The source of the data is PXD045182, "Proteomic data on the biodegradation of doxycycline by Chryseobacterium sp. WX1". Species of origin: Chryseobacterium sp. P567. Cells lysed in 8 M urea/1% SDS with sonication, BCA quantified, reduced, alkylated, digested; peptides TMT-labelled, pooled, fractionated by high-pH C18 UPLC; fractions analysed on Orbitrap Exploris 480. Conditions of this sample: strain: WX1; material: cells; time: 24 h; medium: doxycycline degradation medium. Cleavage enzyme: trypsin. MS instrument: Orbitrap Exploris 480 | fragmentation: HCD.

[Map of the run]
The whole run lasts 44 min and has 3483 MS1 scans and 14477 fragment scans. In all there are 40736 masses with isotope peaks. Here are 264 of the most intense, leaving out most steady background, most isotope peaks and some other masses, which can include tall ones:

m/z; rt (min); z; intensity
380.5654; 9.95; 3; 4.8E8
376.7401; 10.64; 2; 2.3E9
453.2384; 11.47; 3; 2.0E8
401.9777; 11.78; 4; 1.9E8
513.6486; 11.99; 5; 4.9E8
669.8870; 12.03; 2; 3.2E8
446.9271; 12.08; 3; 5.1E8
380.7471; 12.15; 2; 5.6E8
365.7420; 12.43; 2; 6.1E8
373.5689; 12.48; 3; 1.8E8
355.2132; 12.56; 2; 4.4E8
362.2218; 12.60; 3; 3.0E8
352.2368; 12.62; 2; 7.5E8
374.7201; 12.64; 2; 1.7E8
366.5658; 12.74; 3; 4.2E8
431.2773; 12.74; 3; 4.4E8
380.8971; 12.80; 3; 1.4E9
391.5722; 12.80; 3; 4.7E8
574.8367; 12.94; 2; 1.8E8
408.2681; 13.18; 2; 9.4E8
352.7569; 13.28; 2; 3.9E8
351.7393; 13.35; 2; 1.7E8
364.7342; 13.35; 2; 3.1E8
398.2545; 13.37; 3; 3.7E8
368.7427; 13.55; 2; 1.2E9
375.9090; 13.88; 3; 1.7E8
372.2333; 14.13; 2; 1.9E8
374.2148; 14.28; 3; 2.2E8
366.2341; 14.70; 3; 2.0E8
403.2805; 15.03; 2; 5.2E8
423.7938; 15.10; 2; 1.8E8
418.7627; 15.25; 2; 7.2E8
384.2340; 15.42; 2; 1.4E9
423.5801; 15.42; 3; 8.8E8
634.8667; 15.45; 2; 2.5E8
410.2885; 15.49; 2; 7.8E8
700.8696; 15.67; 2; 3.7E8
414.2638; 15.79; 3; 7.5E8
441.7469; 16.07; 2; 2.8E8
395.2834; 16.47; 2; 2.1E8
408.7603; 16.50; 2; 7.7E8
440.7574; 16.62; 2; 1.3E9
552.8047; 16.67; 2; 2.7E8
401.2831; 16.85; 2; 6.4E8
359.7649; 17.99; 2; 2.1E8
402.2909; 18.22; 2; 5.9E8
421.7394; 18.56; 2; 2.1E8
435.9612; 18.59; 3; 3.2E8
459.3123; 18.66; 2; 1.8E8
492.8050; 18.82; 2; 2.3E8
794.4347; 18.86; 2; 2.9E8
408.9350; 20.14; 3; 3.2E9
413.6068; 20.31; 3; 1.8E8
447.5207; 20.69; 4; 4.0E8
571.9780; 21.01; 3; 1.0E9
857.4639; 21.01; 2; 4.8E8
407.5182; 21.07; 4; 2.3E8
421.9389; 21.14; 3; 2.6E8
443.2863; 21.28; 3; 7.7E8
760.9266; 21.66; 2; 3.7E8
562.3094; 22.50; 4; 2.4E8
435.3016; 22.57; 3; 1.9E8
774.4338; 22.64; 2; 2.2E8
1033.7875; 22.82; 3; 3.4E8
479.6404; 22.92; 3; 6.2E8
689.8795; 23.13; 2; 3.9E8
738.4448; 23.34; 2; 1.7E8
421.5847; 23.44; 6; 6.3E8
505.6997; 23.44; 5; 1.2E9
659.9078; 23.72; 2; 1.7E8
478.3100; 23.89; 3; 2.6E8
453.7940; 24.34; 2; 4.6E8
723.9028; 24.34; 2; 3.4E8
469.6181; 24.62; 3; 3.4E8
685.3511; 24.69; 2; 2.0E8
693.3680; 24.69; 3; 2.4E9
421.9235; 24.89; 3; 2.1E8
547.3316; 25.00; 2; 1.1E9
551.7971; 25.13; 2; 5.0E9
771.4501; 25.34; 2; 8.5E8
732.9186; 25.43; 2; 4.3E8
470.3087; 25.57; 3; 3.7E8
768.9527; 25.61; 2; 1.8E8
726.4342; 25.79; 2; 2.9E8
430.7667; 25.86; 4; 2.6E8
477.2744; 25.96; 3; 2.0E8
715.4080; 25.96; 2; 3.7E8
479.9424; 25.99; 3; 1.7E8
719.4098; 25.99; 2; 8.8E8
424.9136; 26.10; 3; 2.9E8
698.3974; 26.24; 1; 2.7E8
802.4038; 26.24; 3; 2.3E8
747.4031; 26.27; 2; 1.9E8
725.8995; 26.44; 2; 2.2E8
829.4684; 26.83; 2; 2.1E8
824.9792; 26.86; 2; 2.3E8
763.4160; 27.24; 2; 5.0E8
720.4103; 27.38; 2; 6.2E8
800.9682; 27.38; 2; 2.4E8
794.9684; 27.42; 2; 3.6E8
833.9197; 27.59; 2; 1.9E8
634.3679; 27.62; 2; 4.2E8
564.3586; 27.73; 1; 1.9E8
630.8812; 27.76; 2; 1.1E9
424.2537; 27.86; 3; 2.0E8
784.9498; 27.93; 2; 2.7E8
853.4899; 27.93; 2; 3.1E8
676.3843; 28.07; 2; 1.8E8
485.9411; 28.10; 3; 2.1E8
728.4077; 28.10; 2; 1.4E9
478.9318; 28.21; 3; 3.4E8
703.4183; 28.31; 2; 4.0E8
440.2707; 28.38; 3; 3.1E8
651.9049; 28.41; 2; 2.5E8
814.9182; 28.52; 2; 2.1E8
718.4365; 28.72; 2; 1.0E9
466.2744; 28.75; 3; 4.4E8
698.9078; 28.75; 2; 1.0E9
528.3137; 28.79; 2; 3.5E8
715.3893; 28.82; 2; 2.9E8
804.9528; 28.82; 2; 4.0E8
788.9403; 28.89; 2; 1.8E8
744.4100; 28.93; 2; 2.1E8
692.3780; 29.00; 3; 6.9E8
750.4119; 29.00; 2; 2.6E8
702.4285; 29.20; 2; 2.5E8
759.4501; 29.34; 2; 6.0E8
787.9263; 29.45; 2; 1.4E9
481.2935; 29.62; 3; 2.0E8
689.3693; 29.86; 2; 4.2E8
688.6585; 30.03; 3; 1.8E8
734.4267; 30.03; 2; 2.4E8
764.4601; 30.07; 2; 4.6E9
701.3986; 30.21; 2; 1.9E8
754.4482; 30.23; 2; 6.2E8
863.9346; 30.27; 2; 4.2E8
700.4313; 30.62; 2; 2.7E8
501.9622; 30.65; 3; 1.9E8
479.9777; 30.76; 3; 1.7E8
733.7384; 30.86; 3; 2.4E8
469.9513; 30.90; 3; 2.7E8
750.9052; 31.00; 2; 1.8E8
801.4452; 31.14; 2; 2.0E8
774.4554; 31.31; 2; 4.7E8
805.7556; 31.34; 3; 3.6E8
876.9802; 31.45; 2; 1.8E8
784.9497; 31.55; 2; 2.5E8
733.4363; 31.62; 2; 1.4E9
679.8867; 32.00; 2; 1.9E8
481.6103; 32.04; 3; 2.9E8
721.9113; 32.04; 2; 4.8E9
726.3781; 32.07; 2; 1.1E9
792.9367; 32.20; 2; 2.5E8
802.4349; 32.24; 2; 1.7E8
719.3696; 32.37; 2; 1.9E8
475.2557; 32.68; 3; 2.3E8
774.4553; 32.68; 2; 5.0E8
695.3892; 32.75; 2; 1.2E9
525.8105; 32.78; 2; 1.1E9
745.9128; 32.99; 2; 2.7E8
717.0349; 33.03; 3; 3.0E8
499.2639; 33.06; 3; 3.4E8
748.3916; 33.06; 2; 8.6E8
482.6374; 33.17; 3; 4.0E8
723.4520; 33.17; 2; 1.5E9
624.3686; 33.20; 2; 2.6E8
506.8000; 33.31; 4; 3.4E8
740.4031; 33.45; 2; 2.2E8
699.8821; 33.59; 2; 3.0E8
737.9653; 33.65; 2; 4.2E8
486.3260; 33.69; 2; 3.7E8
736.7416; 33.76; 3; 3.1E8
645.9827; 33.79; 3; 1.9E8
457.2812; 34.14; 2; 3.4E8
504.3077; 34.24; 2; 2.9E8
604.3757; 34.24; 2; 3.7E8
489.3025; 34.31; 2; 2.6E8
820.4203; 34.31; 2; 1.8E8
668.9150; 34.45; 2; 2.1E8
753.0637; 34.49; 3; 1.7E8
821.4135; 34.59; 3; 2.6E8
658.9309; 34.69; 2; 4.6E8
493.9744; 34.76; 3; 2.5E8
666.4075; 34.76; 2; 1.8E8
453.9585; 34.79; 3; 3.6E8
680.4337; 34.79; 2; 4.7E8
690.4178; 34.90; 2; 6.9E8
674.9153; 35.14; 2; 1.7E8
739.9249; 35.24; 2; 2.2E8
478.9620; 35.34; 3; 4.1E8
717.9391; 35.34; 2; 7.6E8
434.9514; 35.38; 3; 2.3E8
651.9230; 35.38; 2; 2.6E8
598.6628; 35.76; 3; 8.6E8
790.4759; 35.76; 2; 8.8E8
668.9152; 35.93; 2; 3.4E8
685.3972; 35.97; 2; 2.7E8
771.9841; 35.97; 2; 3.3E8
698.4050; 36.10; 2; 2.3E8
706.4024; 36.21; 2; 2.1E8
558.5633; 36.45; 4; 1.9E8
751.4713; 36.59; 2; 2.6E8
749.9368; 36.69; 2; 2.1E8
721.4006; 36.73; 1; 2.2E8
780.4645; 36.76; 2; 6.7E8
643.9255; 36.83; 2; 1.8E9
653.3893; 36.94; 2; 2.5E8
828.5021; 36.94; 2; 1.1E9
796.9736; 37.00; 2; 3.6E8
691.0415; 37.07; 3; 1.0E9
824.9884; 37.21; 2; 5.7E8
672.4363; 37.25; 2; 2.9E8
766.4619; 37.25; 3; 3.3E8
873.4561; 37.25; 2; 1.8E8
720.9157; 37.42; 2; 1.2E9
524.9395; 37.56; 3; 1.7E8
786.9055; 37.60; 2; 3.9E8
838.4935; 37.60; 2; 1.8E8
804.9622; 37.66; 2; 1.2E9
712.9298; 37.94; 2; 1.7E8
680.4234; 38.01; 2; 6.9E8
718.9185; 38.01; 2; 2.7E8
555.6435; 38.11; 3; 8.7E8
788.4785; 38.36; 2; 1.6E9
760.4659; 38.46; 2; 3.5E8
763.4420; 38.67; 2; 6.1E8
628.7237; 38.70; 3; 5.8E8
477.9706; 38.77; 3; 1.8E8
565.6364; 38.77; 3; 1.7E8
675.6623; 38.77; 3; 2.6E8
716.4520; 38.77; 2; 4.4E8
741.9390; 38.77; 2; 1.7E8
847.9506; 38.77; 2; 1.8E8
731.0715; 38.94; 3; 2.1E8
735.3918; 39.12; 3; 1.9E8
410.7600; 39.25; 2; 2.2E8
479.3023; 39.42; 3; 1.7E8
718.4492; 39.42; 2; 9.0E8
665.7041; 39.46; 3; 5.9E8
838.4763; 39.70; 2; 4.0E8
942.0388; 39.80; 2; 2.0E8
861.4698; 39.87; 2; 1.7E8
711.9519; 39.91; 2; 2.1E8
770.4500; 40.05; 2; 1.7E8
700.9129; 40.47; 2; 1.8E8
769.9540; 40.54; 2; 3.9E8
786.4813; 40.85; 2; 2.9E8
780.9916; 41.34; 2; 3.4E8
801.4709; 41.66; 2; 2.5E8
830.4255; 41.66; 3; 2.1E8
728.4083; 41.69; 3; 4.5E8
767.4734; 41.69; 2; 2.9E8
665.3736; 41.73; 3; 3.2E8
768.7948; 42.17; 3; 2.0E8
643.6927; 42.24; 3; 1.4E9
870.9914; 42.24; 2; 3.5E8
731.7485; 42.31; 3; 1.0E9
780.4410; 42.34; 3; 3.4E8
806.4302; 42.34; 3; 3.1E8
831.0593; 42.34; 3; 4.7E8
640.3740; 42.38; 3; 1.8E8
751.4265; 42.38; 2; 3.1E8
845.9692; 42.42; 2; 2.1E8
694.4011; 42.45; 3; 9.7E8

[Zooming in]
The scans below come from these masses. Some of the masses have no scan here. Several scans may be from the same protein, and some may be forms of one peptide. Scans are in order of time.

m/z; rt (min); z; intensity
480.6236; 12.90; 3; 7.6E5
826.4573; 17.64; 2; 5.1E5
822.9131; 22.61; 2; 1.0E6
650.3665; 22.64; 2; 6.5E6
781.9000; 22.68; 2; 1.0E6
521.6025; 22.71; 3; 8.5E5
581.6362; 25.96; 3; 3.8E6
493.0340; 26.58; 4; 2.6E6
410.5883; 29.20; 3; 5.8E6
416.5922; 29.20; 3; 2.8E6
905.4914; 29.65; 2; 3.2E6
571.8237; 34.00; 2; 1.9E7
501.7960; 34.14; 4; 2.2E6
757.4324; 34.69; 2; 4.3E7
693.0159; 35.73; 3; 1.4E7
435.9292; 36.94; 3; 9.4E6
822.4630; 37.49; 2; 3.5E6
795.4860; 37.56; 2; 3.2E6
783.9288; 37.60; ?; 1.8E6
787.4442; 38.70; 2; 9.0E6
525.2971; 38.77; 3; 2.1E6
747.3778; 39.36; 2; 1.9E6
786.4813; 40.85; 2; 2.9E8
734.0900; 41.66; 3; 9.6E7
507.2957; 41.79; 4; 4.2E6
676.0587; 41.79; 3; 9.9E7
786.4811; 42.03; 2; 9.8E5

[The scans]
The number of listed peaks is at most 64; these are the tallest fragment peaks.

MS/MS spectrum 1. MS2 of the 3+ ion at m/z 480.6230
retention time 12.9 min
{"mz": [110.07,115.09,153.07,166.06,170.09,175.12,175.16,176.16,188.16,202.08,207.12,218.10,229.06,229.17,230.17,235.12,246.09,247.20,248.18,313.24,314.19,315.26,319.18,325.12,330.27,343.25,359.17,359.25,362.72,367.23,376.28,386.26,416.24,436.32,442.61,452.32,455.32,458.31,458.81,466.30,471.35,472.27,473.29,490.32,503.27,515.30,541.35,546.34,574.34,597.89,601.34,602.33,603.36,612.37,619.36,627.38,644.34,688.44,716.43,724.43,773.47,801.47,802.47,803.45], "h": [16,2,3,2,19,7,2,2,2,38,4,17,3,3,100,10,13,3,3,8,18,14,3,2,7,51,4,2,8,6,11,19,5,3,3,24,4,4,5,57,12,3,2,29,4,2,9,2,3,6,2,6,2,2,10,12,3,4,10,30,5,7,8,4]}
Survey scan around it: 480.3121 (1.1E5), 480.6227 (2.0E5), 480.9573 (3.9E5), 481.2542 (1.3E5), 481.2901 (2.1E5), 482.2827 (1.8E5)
Peak annotations: 110.07: Imm-H, 218.10: a2, 229.06: b2-NH3, 230.17: whole tag, 246.09: b2, 314.19: y3++, 359.17: b3, 359.25: y1-NH3, 362.72: y4++, 376.28: y1, 442.61: y7+++, 473.29: y2-NH3, 490.32: y2, 541.35: y5++, 597.89: y6++, 627.38: y3, 688.44: a4, 716.43: b4, 724.43: y4
Peptide: NMLK[TMT6plex]PHNK[TMT6plex] [99%]
From: Aspartate ammonia-lyase (aspA, A0A411DQZ0, Chryseobacterium indologenes)

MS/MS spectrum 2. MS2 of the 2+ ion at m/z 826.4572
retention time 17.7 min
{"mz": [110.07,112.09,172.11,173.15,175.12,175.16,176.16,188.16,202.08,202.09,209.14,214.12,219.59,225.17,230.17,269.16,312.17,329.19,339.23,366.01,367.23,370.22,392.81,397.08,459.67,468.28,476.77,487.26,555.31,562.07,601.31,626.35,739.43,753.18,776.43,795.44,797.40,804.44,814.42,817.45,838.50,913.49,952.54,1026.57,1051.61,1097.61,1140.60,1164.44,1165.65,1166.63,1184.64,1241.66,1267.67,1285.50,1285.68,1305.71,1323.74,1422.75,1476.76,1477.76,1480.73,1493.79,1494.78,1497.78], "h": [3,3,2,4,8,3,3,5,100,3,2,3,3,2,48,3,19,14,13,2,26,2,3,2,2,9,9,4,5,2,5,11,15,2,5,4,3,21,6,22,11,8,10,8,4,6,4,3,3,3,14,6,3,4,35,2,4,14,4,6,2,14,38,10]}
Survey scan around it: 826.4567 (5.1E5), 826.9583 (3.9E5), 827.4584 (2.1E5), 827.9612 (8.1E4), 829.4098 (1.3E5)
Peak annotations: 110.07: Imm-H, 112.09: Imm-R-NH3, 175.12: y1, 214.12: internal-VN, 230.17: whole tag, 312.17: y3-NH3, 329.19: y3, 339.23: a1, 367.23: b1, 468.28: b2, 476.77: b7++, 487.26: y5, 555.31: b3, 601.31: y6, 626.35: b4, 739.43: b5, 814.42: y8, 817.45: p-H2O++, 838.50: b6, 913.49: y9, 952.54: b7, 1026.57: y10, 1051.61: b8, 1097.61: y11, 1165.65: b9, 1166.63: y12-H2O, 1184.64: y12, 1267.67: y13-H2O, 1285.68: y13, 1305.71: b11-H2O, 1323.74: b11
Peptide: [TMT6plex]-HTSALVNVNGTPGR [99%]
From: TonB-dependent receptor (EU348_15455, A0A411DQA8, Chryseobacterium indologenes)

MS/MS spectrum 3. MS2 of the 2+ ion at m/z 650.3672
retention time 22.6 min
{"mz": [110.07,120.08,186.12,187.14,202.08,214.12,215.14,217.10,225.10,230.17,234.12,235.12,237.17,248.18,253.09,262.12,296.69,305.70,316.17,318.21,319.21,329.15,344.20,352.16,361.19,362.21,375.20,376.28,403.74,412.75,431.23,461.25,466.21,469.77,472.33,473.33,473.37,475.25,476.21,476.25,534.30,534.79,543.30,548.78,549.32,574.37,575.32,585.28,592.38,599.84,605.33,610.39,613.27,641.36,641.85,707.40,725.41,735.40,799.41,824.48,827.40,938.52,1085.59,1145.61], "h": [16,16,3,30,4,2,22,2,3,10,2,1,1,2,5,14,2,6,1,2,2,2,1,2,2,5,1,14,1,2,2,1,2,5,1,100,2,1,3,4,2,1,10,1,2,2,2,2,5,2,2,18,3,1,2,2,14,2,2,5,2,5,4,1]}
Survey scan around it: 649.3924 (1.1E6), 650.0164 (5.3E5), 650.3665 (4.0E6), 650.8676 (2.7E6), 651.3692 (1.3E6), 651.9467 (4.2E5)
Peak annotations: 110.07: Imm-H, 120.08: Imm-F, 186.12: internal-NV-CO, 187.14: a2, 214.12: internal-NV, 215.14: b2, 225.10: internal-DH-CO, 230.17: whole tag, 234.12: internal-FN-CO, 235.12: internal-HP, 253.09: internal-DH, 262.12: internal-FN, 329.15: internal-NVD, 344.20: b3-H2O, 352.16: internal-VDH, 361.19: internal-FNV, 362.21: b3, 375.20: internal-LFN, 376.28: y1, 403.74: y5-H2O++, 412.75: y5++, 461.25: y6-NH3++, 466.21: internal-NVDH, 469.77: y6++, 473.33: y2, 476.21: internal-FNVD, 476.25: b4, 534.30: y7-H2O++, 534.79: y7-NH3++, 543.30: y7++, 575.32: b5, 592.38: y3-H2O, 599.84: y8++, 610.39: y3, 641.36: p-H2O++, 641.85: p-NH3++, 707.40: y4-H2O, 725.41: y4, 799.41: a7, 824.48: y5, 827.40: b7, 938.52: y6, 1085.59: y7
Peptide: TLFNVDHPK[TMT6plex] [99%]
From: IucA/IucC family siderophore biosynthesis protein (EU348_10535, A0A411DMM2, Chryseobacterium indologenes)

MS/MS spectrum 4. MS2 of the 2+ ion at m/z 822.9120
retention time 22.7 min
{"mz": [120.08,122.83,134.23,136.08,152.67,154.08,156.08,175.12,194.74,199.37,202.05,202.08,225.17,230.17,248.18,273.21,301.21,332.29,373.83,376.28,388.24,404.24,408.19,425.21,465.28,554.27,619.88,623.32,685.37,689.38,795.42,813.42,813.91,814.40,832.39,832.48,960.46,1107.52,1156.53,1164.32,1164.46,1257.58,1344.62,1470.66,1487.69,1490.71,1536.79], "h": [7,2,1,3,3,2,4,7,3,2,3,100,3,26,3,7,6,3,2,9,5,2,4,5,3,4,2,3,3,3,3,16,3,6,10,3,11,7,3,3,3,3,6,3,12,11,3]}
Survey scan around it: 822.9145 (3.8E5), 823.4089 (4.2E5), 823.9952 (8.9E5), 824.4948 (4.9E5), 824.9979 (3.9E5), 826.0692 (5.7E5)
Peak annotations: 120.08: Imm-F, 136.08: Imm-Y, 175.12: y1, 230.17: whole tag, 273.21: a1, 301.21: b1, 388.24: b2, 408.19: y3-NH3, 425.21: y3, 685.37: y5, 795.42: y6-H2O, 813.42: y6, 813.91: p-H2O++, 814.40: p-NH3++, 832.39: b6, 960.46: b7, 1107.52: b8, 1156.53: y9, 1257.58: y10, 1344.62: y11
Peptide: [TMT6plex]-ASTNNDQFIYSR [99%]
From: TonB-dependent receptor (EU348_15455, A0A411DQA8, Chryseobacterium indologenes)

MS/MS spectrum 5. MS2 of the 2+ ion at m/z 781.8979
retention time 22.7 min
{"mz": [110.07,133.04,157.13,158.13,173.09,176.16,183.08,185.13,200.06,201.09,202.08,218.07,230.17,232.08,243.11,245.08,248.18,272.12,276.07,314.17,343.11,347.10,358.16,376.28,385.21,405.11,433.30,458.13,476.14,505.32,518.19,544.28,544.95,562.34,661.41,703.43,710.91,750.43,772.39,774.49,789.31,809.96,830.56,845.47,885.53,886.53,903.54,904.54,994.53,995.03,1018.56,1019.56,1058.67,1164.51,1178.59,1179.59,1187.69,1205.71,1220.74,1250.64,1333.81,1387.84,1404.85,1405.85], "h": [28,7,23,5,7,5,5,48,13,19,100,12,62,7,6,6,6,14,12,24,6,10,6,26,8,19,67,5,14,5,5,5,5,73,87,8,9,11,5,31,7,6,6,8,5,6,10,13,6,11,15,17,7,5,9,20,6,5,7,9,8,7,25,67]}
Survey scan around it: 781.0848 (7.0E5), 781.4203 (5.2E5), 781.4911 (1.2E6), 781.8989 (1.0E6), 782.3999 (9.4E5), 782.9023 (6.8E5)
Peak annotations: 133.04: Imm-C(cam), 157.13: a2, 185.13: b2, 230.17: whole tag, 272.12: internal-AEA, 314.17: b3, 347.10: internal-AC[Carbamidomethyl]D, 358.16: internal-DEI, 376.28: y1, 385.21: b4, 405.11: internal-C[Carbamidomethyl]DE, 433.30: y2, 476.14: internal-EAC[Carbamidomethyl]D, 518.19: internal-C[Carbamidomethyl]DEI, 562.34: y3, 661.41: y4, 774.49: y5, 789.31: b7, 885.53: y6-H2O, 886.53: y6-H2O isotope, 903.54: y6, 1018.56: y7, 1019.56: y7 isotope, 1178.59: y8
Peptide: IAEAC[Carbamidomethyl]DEIVEGK[TMT6plex] [99%]
From: Aspartate ammonia-lyase (aspA, A0A411DQZ0, Chryseobacterium indologenes)

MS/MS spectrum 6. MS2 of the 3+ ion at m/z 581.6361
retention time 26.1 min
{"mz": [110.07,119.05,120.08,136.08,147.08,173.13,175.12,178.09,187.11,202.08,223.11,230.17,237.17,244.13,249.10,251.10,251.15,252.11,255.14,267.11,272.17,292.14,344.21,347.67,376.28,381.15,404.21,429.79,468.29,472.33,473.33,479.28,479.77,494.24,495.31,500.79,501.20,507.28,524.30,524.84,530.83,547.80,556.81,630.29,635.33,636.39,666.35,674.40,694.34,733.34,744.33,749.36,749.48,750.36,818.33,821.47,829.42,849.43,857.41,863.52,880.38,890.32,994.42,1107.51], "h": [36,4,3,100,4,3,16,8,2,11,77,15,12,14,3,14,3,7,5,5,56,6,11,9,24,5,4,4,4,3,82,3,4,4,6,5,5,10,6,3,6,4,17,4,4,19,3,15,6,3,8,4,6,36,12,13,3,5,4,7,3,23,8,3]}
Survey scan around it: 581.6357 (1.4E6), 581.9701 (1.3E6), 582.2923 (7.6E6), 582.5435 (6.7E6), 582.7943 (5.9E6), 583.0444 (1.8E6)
Peak annotations: 110.07: Imm-H, 136.08: Imm-Y, 223.11: a2, 230.17: whole tag, 237.17: y2++, 249.10: internal-EH-H2O, 251.10: b2, 252.11: internal-HN, 267.11: internal-EH, 376.28: y1, 381.15: internal-EHN, 473.33: y2, 494.24: internal-IEHN, 500.79: y6++, 501.20: b4, 556.81: y7-NH3++, 636.39: y3, 749.48: y4, 863.52: y5, 880.38: b7, 994.42: b8, 1107.51: b9
Peptide: SYYSIEHNIYPK[TMT6plex] [99%]
From: arginine deiminase (AOB46_15270, A0A0N0ZUU9, Chryseobacterium indologenes)

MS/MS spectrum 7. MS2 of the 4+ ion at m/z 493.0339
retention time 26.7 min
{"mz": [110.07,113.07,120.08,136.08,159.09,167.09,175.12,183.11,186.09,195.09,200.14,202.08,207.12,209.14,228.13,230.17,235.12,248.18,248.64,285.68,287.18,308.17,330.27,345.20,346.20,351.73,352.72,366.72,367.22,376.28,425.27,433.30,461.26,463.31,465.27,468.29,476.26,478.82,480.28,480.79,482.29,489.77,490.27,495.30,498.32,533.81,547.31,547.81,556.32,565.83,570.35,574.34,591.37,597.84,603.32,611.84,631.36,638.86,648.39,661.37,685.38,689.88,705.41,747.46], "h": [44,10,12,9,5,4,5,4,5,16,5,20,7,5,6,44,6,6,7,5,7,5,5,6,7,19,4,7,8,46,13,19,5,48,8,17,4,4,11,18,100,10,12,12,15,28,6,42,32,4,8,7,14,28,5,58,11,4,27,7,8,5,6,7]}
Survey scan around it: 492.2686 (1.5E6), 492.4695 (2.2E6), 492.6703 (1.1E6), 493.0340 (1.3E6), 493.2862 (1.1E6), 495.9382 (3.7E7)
Peak annotations: 120.08: Imm-F, 186.09: internal-GQ, 200.14: internal-QV-CO, 228.13: internal-QV, 230.17: whole tag, 287.18: y3-H2O++, 351.73: b2++, 376.28: y1, 425.27: b3++, 463.31: y2, 482.29: b4++, 547.81: b5++, 574.34: y3-NH3, 591.37: y3, 603.32: b6-NH3++, 611.84: b6++, 631.36: y4-NH3, 648.39: y4, 661.37: b7++, 689.88: b8++, 747.46: y5
Peptide: [TMT6plex]-K[TMT6plex]DFNMQVGQSK[TMT6plex] [99%]
From: TonB-dependent receptor (EU348_15455, A0A411DQA8, Chryseobacterium indologenes)

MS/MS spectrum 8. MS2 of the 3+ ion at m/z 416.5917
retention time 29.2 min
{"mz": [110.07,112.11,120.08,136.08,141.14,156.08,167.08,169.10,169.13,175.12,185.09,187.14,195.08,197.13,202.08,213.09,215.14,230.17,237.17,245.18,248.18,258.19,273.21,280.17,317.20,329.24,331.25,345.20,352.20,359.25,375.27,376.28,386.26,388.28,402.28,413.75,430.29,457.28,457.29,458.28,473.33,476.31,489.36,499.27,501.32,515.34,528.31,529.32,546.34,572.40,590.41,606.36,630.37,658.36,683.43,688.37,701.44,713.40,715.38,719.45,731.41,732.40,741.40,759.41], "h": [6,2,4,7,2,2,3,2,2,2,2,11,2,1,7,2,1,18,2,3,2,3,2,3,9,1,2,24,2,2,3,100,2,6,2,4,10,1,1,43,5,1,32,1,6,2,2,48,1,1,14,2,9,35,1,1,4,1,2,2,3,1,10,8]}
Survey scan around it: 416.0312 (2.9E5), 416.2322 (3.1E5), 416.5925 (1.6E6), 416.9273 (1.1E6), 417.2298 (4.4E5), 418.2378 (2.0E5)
Peak annotations: 187.14: internal-TL-CO, 197.13: internal-TL-H2O, 215.14: internal-TL, 230.17: whole tag, 245.18: y2++, 317.20: a1, 345.20: b1, 359.25: y1-NH3, 376.28: y1, 430.29: a2, 458.28: b2, 489.36: y2, 501.32: a3, 529.32: b3, 572.40: y3-H2O, 590.41: y3, 630.37: a4, 658.36: b4, 701.44: y4-H2O, 719.45: y4, 731.41: a5, 741.40: b5-H2O, 759.41: b5
Peptide: [TMT6plex]-DLAETLK[TMT6plex] [90%]
From: Glutathione hydrolase proenzyme (ggt, A0AAD0YZQ9, Chryseobacterium indologenes)

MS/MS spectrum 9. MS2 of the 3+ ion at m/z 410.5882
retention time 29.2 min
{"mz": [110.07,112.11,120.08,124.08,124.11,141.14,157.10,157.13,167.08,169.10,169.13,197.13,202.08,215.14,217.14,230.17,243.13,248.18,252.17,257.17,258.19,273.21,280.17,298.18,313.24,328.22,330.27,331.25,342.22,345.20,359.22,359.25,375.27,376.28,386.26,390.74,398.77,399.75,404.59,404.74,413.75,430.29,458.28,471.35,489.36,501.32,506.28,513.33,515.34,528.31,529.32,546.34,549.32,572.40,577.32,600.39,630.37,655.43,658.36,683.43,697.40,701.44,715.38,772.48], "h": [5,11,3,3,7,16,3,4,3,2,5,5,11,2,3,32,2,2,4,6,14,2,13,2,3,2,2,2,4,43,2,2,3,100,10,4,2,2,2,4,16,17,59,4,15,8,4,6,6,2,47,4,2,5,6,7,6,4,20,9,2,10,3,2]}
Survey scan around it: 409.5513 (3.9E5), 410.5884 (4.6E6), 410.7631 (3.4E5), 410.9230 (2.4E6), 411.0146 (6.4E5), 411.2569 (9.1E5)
Relative to scan 8, this peptide measures about 18.01 Da lighter. The peaks in common include scan 8's b1, b2, b3, b4, y1 and y2. Moved by the same mass: that scan's y3 to 572.40, y4 to 701.44.
Peak annotations: 169.13: internal-T[Dehydrated]L-CO, 197.13: internal-T[Dehydrated]L, 230.17: whole tag, 342.22: y4-H2O++, 345.20: b1, 359.25: y1-NH3, 376.28: y1, 404.59: p-H2O+++, 430.29: a2, 458.28: b2, 471.35: y2-H2O, 489.36: y2, 501.32: a3, 529.32: b3, 572.40: y3, 630.37: a4, 658.36: b4, 683.43: y4-H2O, 701.44: y4, 772.48: y5
Peptide: [TMT6plex]-DLAET[Dehydrated]LK[TMT6plex] [90%]
From: Glutathione hydrolase proenzyme (ggt, A0AAD0YZQ9, Chryseobacterium indologenes)

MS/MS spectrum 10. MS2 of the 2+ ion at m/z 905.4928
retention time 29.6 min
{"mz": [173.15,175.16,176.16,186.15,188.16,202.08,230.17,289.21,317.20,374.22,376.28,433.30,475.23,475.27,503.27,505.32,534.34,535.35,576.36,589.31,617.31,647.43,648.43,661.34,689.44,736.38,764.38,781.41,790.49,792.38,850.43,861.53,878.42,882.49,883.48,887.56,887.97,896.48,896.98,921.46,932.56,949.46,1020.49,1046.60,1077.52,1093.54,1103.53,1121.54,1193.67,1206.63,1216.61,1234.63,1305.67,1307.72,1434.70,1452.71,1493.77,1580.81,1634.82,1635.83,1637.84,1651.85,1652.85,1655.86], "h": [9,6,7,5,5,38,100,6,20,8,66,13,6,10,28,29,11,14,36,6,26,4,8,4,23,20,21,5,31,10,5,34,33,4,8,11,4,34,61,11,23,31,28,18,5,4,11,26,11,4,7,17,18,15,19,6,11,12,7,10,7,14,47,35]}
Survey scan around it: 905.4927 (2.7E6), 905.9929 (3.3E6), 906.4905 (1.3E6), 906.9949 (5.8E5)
Peak annotations: 230.17: whole tag, 289.21: a1, 317.20: b1, 374.22: b2, 376.28: y1, 475.27: a3, 503.27: b3, 505.32: y2, 576.36: y3, 589.31: a4, 617.31: b4, 689.44: y4, 736.38: a5, 764.38: b5, 790.49: y5, 850.43: a6, 861.53: y6, 878.42: b6, 896.48: p-H2O++, 896.98: p-NH3++, 921.46: a7, 932.56: y7, 949.46: b7, 1020.49: b8, 1046.60: y8, 1093.54: a9, 1103.53: b9-H2O, 1121.54: b9, 1193.67: y9, 1206.63: a10, 1216.61: b10-H2O, 1234.63: b10, 1305.67: b11, 1307.72: y10, 1434.70: b12, 1493.77: y12
Peptide: [TMT6plex]-SGENFNAATLAEK[TMT6plex] [99%]
From: UDP-N-acetylmuramoyl-tripeptide--D-alanyl-D-alanine ligase (murF, A0A411DIW2, Chryseobacterium indologenes)

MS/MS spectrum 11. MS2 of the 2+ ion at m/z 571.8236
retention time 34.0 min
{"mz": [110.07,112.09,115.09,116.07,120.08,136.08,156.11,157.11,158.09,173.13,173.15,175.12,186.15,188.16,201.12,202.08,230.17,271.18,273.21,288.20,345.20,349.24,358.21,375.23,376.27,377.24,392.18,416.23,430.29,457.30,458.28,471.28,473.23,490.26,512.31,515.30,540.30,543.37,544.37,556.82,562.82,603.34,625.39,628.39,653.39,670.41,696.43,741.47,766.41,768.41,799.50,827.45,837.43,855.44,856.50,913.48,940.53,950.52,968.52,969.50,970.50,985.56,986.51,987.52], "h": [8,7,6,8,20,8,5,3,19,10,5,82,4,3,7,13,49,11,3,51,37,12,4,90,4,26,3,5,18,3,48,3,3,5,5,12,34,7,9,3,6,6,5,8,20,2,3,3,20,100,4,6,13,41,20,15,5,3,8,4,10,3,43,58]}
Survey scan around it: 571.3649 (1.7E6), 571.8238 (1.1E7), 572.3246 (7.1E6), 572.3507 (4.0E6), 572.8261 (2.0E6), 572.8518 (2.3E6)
Peak annotations: 112.09: Imm-R-NH3, 120.08: Imm-F, 136.08: Imm-Y, 157.11: y1-H2O, 158.09: y1-NH3, 173.13: internal-SL-CO, 175.12: y1, 201.12: internal-SL, 230.17: whole tag, 271.18: y2-NH3, 288.20: y2, 349.24: a1, 358.21: y3-NH3, 375.23: y3, 377.24: b1, 392.18: internal-YIN[Deamidated], 473.23: y4-NH3, 490.26: y4, 512.31: a2, 540.30: b2, 562.82: p-H2O++, 603.34: y5, 625.39: a3, 653.39: b3, 766.41: y6, 768.41: b4, 827.45: a5, 837.43: b5-H2O, 855.44: b5, 940.53: a6, 950.52: b6-H2O, 968.52: b6
Peptide: [TMT6plex]-FYIN[Deamidated]SLR [99%]
From: IucA/IucC family siderophore biosynthesis protein (EU348_10535, A0A411DMM2, Chryseobacterium indologenes)

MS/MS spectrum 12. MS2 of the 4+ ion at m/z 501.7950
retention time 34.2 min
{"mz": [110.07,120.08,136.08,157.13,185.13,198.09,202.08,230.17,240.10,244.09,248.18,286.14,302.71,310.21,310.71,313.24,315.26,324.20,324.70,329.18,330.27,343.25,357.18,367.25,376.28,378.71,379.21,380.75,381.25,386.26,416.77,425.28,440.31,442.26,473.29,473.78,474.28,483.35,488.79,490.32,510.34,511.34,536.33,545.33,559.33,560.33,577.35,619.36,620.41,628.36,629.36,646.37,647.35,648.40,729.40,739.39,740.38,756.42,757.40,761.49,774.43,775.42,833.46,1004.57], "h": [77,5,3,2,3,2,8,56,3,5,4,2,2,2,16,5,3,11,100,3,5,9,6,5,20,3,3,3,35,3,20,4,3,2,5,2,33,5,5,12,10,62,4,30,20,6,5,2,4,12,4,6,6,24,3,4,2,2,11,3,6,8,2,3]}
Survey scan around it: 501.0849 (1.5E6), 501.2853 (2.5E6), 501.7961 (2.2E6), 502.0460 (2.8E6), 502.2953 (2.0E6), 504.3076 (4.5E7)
Peak annotations: 110.07: Imm-H, 157.13: internal-LA-CO, 185.13: internal-LA, 198.09: internal-QS[Dehydrated], 230.17: whole tag, 244.09: internal-ADG, 286.14: internal-DGL, 315.26: a1, 324.70: b4++, 343.25: b1, 357.18: internal-LADG, 376.28: y1, 378.71: y5-H2O++, 379.21: y5-NH3++, 381.25: b5++, 416.77: b6++, 440.31: b2, 473.29: y2-NH3, 474.28: b7++, 483.35: a3, 490.32: y2, 511.34: b3, 559.33: b9++, 560.33: y3-NH3, 577.35: y3, 620.41: a4, 628.36: y4-H2O, 646.37: y4, 648.40: b4, 756.42: y5-H2O, 757.40: y5-NH3, 761.49: b5, 774.43: y5, 1004.57: b8
Peptide: [TMT6plex]-LPAHLADGLIQS[Dehydrated]SNK[TMT6plex] [90%]
From: IucA/IucC family siderophore biosynthesis protein (EU348_10535, A0A411DMM2, Chryseobacterium indologenes)

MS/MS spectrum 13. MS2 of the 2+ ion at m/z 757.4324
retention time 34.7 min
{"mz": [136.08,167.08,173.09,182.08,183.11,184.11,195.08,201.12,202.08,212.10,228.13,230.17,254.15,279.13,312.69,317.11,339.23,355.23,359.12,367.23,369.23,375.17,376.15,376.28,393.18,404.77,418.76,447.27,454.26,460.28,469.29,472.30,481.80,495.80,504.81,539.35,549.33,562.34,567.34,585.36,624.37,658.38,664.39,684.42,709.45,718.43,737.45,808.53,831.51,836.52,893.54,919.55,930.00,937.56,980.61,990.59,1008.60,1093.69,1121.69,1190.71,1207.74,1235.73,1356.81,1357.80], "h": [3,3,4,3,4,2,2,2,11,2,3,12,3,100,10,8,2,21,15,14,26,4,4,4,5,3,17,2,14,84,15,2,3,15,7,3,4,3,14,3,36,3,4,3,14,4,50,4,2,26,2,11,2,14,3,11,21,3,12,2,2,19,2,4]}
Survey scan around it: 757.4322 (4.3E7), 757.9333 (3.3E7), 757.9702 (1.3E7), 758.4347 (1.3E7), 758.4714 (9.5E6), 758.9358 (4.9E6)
Peak annotations: 136.08: Imm-Y, 173.09: internal-TA, 182.08: y1, 183.11: internal-SI-H2O, 184.11: internal-NP-CO, 201.12: internal-SI, 212.10: internal-NP, 228.13: internal-LN, 230.17: whole tag, 279.13: y2, 339.23: a1, 367.23: b1, 375.17: y3-H2O, 376.15: y3-NH3, 393.18: y3, 418.76: b6++, 454.26: b2, 460.28: b7-H2O++, 469.29: b7++, 495.80: b8-H2O++, 504.81: b8++, 539.35: a3, 549.33: b3-H2O, 567.34: b3, 624.37: b4, 658.38: b11-NH3++, 709.45: a5, 737.45: b5, 808.53: a6, 836.52: b6, 919.55: b7-H2O, 937.56: b7, 980.61: a8, 990.59: b8-H2O, 1008.60: b8, 1093.69: a9, 1121.69: b9, 1207.74: a10, 1235.73: b10
Peptide: [TMT6plex]-HSIGIVTALNPY [99%]
From: Aspartate ammonia-lyase (aspA, A0A411DQZ0, Chryseobacterium indologenes)

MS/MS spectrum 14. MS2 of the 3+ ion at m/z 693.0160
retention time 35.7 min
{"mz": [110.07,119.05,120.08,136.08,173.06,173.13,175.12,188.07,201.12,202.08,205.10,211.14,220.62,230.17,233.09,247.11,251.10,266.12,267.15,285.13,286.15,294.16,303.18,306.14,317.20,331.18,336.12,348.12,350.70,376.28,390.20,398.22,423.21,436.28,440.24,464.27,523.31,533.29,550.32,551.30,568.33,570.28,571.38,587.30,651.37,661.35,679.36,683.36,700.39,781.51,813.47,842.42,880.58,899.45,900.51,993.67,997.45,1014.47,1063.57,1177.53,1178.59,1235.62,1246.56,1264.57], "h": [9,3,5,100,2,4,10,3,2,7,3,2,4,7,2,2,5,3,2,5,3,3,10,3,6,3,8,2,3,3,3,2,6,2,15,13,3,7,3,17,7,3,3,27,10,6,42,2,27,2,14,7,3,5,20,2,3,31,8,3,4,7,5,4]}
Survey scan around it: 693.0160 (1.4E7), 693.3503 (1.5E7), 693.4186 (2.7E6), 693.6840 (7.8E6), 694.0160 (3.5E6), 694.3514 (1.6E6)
Peak annotations: 110.07: Imm-H, 120.08: Imm-F, 136.08: Imm-Y, 173.06: internal-GD, 173.13: internal-SL-CO, 175.12: y1, 201.12: internal-SL, 220.62: y3++, 230.17: whole tag, 233.09: internal-YS-H2O, 251.10: internal-YS, 266.12: internal-HQ, 285.13: internal-FH, 286.15: y2-NH3, 294.16: y4++, 303.18: y2, 317.20: b1, 336.12: internal-YGD, 350.70: y5++, 398.22: internal-LFH, 423.21: y3-NH3, 436.28: a2, 440.24: y3, 464.27: b2, 523.31: a3, 533.29: b3-H2O, 551.30: b3, 570.28: y4-NH3, 587.30: y4, 651.37: a4, 661.35: b4-H2O, 679.36: b4, 683.36: y5-NH3, 700.39: y5, 813.47: y6, 842.42: b5, 899.45: b6, 900.51: y7, 997.45: b7-NH3, 1014.47: b7, 1063.57: y8, 1177.53: b8, 1178.59: y9, 1235.62: y10, 1246.56: b9-H2O, 1264.57: b9
Peptide: [TMT6plex]-SFSQYGDYSLLFHQR [99%]
From: D-glucuronyl C5-epimerase C-terminal domain-containing protein (EU348_16720, A0A411DQT5, Chryseobacterium indologenes)

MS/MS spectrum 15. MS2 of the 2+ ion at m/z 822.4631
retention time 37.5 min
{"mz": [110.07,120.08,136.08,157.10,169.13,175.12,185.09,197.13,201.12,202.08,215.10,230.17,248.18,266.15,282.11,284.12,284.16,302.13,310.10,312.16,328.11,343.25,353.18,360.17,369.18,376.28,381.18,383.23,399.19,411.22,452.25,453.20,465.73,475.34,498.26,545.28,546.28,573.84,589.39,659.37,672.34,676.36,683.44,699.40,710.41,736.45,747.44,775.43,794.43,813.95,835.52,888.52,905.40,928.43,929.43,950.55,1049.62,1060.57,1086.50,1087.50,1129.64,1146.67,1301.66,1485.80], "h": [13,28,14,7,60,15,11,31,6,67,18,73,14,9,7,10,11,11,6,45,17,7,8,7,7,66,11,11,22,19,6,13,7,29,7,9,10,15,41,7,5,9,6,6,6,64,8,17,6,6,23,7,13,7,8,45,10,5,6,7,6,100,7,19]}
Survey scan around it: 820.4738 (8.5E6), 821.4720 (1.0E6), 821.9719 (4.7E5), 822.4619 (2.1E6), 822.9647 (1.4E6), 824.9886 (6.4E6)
Peak annotations: 120.08: Imm-F, 157.10: internal-SP-CO, 169.13: internal-PV-CO, 185.09: internal-SP, 197.13: internal-PV, 215.10: b2, 230.17: whole tag, 266.15: internal-SPV-H2O, 284.12: b3-H2O, 284.16: internal-SPV, 302.13: b3, 312.16: internal-PVD, 376.28: y1, 381.18: b4-H2O, 399.19: b4, 411.22: internal-VPVD, 475.34: y2, 498.26: b5, 573.84: y8++, 589.39: y3, 672.34: internal-PVDVFN, 676.36: b7-H2O, 736.45: y4, 813.95: p-NH3++, 835.52: y5, 950.55: y6, 1049.62: y7, 1129.64: y8-NH3, 1146.67: y8
Peptide: VDSPVPVDVFNVK[TMT6plex] [99%]
From: TonB-dependent receptor (EU348_15455, A0A411DQA8, Chryseobacterium indologenes)

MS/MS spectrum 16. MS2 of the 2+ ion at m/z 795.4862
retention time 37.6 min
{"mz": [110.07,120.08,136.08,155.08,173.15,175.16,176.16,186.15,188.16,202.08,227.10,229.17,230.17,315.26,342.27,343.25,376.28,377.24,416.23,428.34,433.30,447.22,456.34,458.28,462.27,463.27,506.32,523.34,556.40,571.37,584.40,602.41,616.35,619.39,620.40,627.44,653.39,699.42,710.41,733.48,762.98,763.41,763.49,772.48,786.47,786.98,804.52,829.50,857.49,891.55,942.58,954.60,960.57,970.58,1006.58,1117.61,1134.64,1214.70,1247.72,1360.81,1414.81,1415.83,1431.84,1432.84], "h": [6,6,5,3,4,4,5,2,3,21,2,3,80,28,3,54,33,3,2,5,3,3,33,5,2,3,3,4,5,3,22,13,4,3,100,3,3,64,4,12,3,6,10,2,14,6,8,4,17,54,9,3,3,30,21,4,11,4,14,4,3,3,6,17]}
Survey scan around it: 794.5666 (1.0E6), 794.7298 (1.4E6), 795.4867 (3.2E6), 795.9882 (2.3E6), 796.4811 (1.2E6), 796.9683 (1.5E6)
Peak annotations: 120.08: Imm-F, 230.17: whole tag, 315.26: a1, 343.25: b1, 376.28: y1, 428.34: a2, 456.34: b2, 506.32: y2-NH3, 523.34: y2, 556.40: a3, 584.40: b3, 620.40: y3, 699.42: b4, 733.48: y4, 786.98: p-NH3++, 804.52: y5, 829.50: a6, 857.49: b6, 891.55: y6, 942.58: a7, 970.58: b7, 1006.58: y7, 1117.61: y8-NH3, 1134.64: y8, 1214.70: b9, 1247.72: y9
Peptide: [TMT6plex]-IIQN[Deamidated]SALPFK[TMT6plex] [99%]
From: TetR/AcrR family transcriptional regulator (EU348_15820, A0A411DQC8, Chryseobacterium indologenes)

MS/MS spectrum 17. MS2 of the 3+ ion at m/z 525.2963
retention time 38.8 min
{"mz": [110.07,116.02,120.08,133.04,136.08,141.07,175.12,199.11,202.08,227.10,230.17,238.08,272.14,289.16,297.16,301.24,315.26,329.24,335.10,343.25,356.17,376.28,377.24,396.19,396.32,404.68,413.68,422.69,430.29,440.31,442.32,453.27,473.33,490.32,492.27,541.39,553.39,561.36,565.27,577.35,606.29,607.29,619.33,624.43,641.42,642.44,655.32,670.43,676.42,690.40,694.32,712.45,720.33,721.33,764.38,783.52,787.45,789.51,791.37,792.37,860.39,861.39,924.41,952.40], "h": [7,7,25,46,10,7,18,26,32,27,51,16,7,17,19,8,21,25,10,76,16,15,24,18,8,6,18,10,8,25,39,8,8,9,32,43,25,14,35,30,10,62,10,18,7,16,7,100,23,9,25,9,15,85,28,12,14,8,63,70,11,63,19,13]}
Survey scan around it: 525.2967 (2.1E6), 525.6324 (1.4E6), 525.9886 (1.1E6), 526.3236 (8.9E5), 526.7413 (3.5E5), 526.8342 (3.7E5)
Peak annotations: 120.08: Imm-F, 175.12: y1, 230.17: whole tag, 272.14: y2-NH3, 289.16: y2, 301.24: a1, 329.24: b1, 396.19: y6++, 442.32: b2, 541.39: b3, 565.27: y4, 642.44: a4, 670.43: b4, 694.32: y5, 783.52: b5, 791.37: y6
Peptide: [TMT6plex]-VIVELPEFENR [99%]
From: UDP-N-acetylmuramoyl-tripeptide--D-alanyl-D-alanine ligase (murF, A0A411DIW2, Chryseobacterium indologenes)

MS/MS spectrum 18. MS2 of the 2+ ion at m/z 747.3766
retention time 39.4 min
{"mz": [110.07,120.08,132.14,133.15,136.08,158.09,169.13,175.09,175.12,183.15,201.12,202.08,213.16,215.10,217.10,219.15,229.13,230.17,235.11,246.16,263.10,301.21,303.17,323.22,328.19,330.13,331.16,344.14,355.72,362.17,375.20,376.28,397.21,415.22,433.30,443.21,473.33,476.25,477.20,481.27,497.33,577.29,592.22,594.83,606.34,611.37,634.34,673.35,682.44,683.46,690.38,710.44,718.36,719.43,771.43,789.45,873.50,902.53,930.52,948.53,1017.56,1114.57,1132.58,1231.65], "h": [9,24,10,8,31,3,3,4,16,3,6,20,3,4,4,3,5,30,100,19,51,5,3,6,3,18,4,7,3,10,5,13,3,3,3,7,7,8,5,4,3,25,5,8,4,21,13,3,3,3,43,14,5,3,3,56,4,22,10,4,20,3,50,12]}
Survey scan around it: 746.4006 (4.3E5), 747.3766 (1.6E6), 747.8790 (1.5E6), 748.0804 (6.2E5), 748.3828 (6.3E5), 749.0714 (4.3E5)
Peak annotations: 120.08: Imm-F, 158.09: y1-NH3, 175.12: y1, 213.16: internal-IV, 215.10: internal-VD, 229.13: y2-NH3, 235.11: a2, 246.16: y2, 263.10: b2, 328.19: internal-DIV, 330.13: internal-VDD, 344.14: internal-DDI, 362.17: b3, 375.20: y3, 443.21: internal-VDDI, 476.25: y4, 477.20: b4, 577.29: y5, 592.22: b5, 673.35: y6-NH3, 690.38: y6, 771.43: y7-H2O, 789.45: y7, 902.53: y8, 1017.56: y9, 1114.57: y10-H2O, 1132.58: y10, 1231.65: y11
Peptide: DFVDDIVLTTEAR [99%]
From: IucA/IucC family siderophore biosynthesis protein (EU348_10535, A0A411DMM2, Chryseobacterium indologenes)

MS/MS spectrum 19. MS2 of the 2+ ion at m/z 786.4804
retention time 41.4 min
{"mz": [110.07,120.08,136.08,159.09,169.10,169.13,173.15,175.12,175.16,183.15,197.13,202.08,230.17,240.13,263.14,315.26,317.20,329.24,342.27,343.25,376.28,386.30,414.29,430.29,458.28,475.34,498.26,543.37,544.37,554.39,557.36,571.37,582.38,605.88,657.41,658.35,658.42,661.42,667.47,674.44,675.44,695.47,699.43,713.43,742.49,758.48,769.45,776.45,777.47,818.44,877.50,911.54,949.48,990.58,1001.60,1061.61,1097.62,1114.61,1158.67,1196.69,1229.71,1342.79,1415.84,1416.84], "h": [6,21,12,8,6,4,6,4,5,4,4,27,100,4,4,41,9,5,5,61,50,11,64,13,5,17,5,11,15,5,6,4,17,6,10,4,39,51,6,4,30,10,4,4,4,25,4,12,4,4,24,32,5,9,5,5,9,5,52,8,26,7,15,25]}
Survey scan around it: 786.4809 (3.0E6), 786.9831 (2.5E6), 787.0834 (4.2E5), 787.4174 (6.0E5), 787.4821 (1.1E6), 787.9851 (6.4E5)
Peak annotations: 159.09: Imm-W, 169.10: internal-AP, 230.17: whole tag, 240.13: internal-APA, 315.26: a1, 343.25: b1, 376.28: y1, 386.30: a2, 414.29: b2, 475.34: y2, 498.26: internal-PAITD, 554.39: a4, 582.38: b4, 661.42: y3, 667.47: a5, 695.47: b5, 776.45: y4, 777.47: p-H2O++, 877.50: y5, 911.54: b7, 990.58: y6, 1061.61: y7, 1097.62: b8, 1158.67: y8, 1196.69: b9, 1229.71: y9
Peptide: [TMT6plex]-IAPAITDWVK[TMT6plex] [99%]
From: IucA/IucC family siderophore biosynthesis protein (EU348_10535, A0A411DMM2, Chryseobacterium indologenes)

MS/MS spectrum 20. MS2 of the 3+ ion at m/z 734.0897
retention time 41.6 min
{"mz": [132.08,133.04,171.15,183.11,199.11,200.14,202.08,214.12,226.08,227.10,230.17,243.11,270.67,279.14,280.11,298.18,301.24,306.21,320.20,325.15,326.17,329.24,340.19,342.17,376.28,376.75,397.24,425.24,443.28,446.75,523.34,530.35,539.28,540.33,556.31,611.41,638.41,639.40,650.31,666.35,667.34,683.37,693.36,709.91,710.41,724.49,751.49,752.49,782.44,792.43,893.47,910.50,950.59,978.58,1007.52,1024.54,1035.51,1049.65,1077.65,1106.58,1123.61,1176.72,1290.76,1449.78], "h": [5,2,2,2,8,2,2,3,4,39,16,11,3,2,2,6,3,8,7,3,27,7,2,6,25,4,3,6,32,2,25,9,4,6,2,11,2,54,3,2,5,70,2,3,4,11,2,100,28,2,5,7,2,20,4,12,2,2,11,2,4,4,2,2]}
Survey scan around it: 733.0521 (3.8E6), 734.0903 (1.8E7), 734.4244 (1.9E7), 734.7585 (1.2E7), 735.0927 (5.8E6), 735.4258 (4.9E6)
Peak annotations: 133.04: Imm-C(cam), 199.11: internal-PE-CO, 214.12: internal-VN, 227.10: internal-PE, 230.17: whole tag, 243.11: internal-NQ, 301.24: a1, 326.17: internal-PEV, 329.24: b1, 340.19: internal-IPE, 342.17: internal-VNQ, 376.28: y1, 425.24: internal-PEVV, 443.28: b2, 523.34: y2, 539.28: internal-PEVVN, 540.33: b3, 611.41: a4, 639.40: b4, 666.35: y3-NH3, 667.34: internal-PEVVNQ, 683.37: y3, 724.49: a5, 752.49: b5, 782.44: y4, 893.47: y5-NH3, 910.50: y5, 950.59: a7, 978.58: b7, 1007.52: y6-NH3, 1024.54: y6, 1049.65: a8, 1077.65: b8, 1106.58: y7-NH3, 1123.61: y7, 1176.72: b9, 1290.76: b10
Peptide: [TMT6plex]-VNPVIPEVVNQVC[Carbamidomethyl]FK[TMT6plex] [99%]
From: Aspartate ammonia-lyase (aspA, A0A411DQZ0, Chryseobacterium indologenes)

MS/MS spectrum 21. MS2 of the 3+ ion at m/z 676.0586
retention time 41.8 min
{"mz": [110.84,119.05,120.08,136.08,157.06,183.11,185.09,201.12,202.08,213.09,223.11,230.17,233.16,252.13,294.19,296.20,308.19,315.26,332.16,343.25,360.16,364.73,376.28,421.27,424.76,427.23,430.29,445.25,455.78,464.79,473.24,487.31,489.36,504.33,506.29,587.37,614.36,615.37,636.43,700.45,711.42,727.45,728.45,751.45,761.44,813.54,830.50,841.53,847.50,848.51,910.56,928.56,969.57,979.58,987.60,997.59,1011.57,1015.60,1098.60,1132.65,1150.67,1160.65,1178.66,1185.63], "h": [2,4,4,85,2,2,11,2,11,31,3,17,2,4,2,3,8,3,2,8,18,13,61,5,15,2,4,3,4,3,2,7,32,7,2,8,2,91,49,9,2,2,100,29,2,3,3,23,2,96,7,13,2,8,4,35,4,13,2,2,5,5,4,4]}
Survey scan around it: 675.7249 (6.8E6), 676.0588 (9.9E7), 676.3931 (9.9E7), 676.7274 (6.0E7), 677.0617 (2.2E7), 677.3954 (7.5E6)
Peak annotations: 120.08: Imm-F, 136.08: Imm-Y, 183.11: internal-LS-H2O, 185.09: internal-PD-CO, 201.12: internal-LS, 213.09: internal-PD, 230.17: whole tag, 315.26: a1, 343.25: b1, 360.16: internal-PDF, 376.28: y1, 424.76: y5++, 430.29: b2, 473.24: internal-PDFI, 487.31: b3, 489.36: y2, 506.29: y6++, 587.37: a4, 615.37: b4, 636.43: y3, 700.45: a5, 711.42: b5-NH3, 728.45: b5, 751.45: y4, 813.54: a6, 830.50: y5-H2O, 841.53: b6, 848.51: y5, 910.56: b7-H2O, 928.56: b7, 987.60: a8, 997.59: b8-H2O, 1011.57: y6, 1015.60: b8, 1098.60: y7, 1150.67: a9, 1160.65: b9-H2O, 1178.66: b9, 1185.63: y8
Peptide: [TMT6plex]-ISGQLLSSYPDFIK[TMT6plex] [99%]
From: Aspartate ammonia-lyase (aspA, A0A411DQZ0, Chryseobacterium indologenes)

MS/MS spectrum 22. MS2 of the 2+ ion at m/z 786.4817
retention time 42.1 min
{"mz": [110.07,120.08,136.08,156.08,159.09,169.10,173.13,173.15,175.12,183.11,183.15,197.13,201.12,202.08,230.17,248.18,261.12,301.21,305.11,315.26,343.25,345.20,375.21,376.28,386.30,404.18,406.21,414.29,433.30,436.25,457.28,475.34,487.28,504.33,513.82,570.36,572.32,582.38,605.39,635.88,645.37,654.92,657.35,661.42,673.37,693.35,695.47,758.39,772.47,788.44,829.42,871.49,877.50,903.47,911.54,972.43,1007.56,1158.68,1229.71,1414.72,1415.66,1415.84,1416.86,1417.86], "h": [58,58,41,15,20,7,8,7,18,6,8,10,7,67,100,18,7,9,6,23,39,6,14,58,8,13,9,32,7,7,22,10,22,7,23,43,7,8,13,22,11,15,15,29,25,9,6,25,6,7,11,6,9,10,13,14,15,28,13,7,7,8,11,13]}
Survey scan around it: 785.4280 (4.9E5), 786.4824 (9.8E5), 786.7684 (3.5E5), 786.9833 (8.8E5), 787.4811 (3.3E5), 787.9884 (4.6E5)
Same precursor as scan 19. Shared peaks include that scan's b5, b7, y1, y2, y3, y5, y8 and y9.
Peak annotations: 159.09: Imm-W, 230.17: whole tag, 315.26: a1, 343.25: b1, 376.28: y1, 386.30: a2, 414.29: b2, 475.34: y2, 487.28: y6-NH3++, 582.38: b4, 661.42: y3, 695.47: b5, 877.50: y5, 911.54: b7, 1158.68: y8, 1229.71: y9
Peptide: [TMT6plex]-IAPAITDWVK[TMT6plex] [99%]
From: IucA/IucC family siderophore biosynthesis protein (EU348_10535, A0A411DMM2, Chryseobacterium indologenes)

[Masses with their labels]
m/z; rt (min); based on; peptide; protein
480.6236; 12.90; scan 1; NMLK[TMT6plex]PHNK[TMT6plex]; aspA
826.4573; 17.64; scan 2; [TMT6plex]-HTSALVNVNGTPGR; TonB-dependent receptor (A0A411DQA8)
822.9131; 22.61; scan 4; [TMT6plex]-ASTNNDQFIYSR; TonB-dependent receptor (A0A411DQA8)
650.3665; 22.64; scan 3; TLFNVDHPK[TMT6plex]; IucA/IucC family siderophore biosynthesis protein (A0A411DMM2)
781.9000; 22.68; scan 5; IAEAC[Carbamidomethyl]DEIVEGK[TMT6plex]; aspA
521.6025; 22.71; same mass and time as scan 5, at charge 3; IAEAC[Carbamidomethyl]DEIVEGK[TMT6plex]; aspA
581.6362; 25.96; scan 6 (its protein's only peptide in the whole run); SYYSIEHNIYPK[TMT6plex]; arginine deiminase (A0A0N0ZUU9) (rests on one peptide)
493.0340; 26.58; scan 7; [TMT6plex]-K[TMT6plex]DFNMQVGQSK[TMT6plex]; TonB-dependent receptor (A0A411DQA8)
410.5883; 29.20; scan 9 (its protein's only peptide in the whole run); [TMT6plex]-DLAET[Dehydrated]LK[TMT6plex]; ggt (rests on one peptide)
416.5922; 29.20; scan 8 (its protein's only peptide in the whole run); [TMT6plex]-DLAETLK[TMT6plex]; ggt (rests on one peptide)
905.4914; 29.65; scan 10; [TMT6plex]-SGENFNAATLAEK[TMT6plex]; murF
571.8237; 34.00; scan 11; [TMT6plex]-FYIN[Deamidated]SLR; IucA/IucC family siderophore biosynthesis protein (A0A411DMM2)
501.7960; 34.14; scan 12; [TMT6plex]-LPAHLADGLIQS[Dehydrated]SNK[TMT6plex]; IucA/IucC family siderophore biosynthesis protein (A0A411DMM2)
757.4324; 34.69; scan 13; [TMT6plex]-HSIGIVTALNPY; aspA
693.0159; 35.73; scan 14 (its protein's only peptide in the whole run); [TMT6plex]-SFSQYGDYSLLFHQR; D-glucuronyl C5-epimerase C-terminal domain-containing protein (A0A411DQT5) (rests on one peptide)
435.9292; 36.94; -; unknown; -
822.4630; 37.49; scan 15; VDSPVPVDVFNVK[TMT6plex]; TonB-dependent receptor (A0A411DQA8)
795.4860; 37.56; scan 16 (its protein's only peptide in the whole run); [TMT6plex]-IIQN[Deamidated]SALPFK[TMT6plex]; TetR/AcrR family transcriptional regulator (A0A411DQC8) (rests on one peptide)
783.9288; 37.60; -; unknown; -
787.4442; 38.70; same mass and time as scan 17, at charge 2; [TMT6plex]-VIVELPEFENR; murF
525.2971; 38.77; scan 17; [TMT6plex]-VIVELPEFENR; murF
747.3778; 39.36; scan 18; DFVDDIVLTTEAR; IucA/IucC family siderophore biosynthesis protein (A0A411DMM2)
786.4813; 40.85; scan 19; [TMT6plex]-IAPAITDWVK[TMT6plex]; IucA/IucC family siderophore biosynthesis protein (A0A411DMM2)
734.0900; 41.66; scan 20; [TMT6plex]-VNPVIPEVVNQVC[Carbamidomethyl]FK[TMT6plex]; aspA
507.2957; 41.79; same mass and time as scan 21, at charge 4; [TMT6plex]-ISGQLLSSYPDFIK[TMT6plex]; aspA
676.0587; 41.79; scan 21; [TMT6plex]-ISGQLLSSYPDFIK[TMT6plex]; aspA
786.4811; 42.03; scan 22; [TMT6plex]-IAPAITDWVK[TMT6plex]; IucA/IucC family siderophore biosynthesis protein (A0A411DMM2)

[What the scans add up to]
- Scans 1, 5, 13, 20 and 21: 5 peptides of Aspartate ammonia-lyase (aspA, A0A411DQZ0, Chryseobacterium indologenes). These scans cover residues 35-48, 75-86, 326-340, 405-416 and 459-466 of its 466 residues.
- Scans 2, 4, 7 and 15: 4 peptides of TonB-dependent receptor (EU348_15455, A0A411DQA8, Chryseobacterium indologenes). These scans cover residues 56-68, 127-140, 349-359 and 891-902 of its 922 residues.
- Scans 3, 11, 12, 18, 19 and 22: 5 peptides of IucA/IucC family siderophore biosynthesis protein (EU348_10535, A0A411DMM2, Chryseobacterium indologenes). These scans cover residues 280-288, 314-323, 462-474, 477-491 and 560-566 of its 603 residues.
- Scans 10 and 17: 2 peptides of UDP-N-acetylmuramoyl-tripeptide--D-alanyl-D-alanine ligase (murF, A0A411DIW2, Chryseobacterium indologenes). These scans cover residues 33-45 and 54-64 of its 423 residues.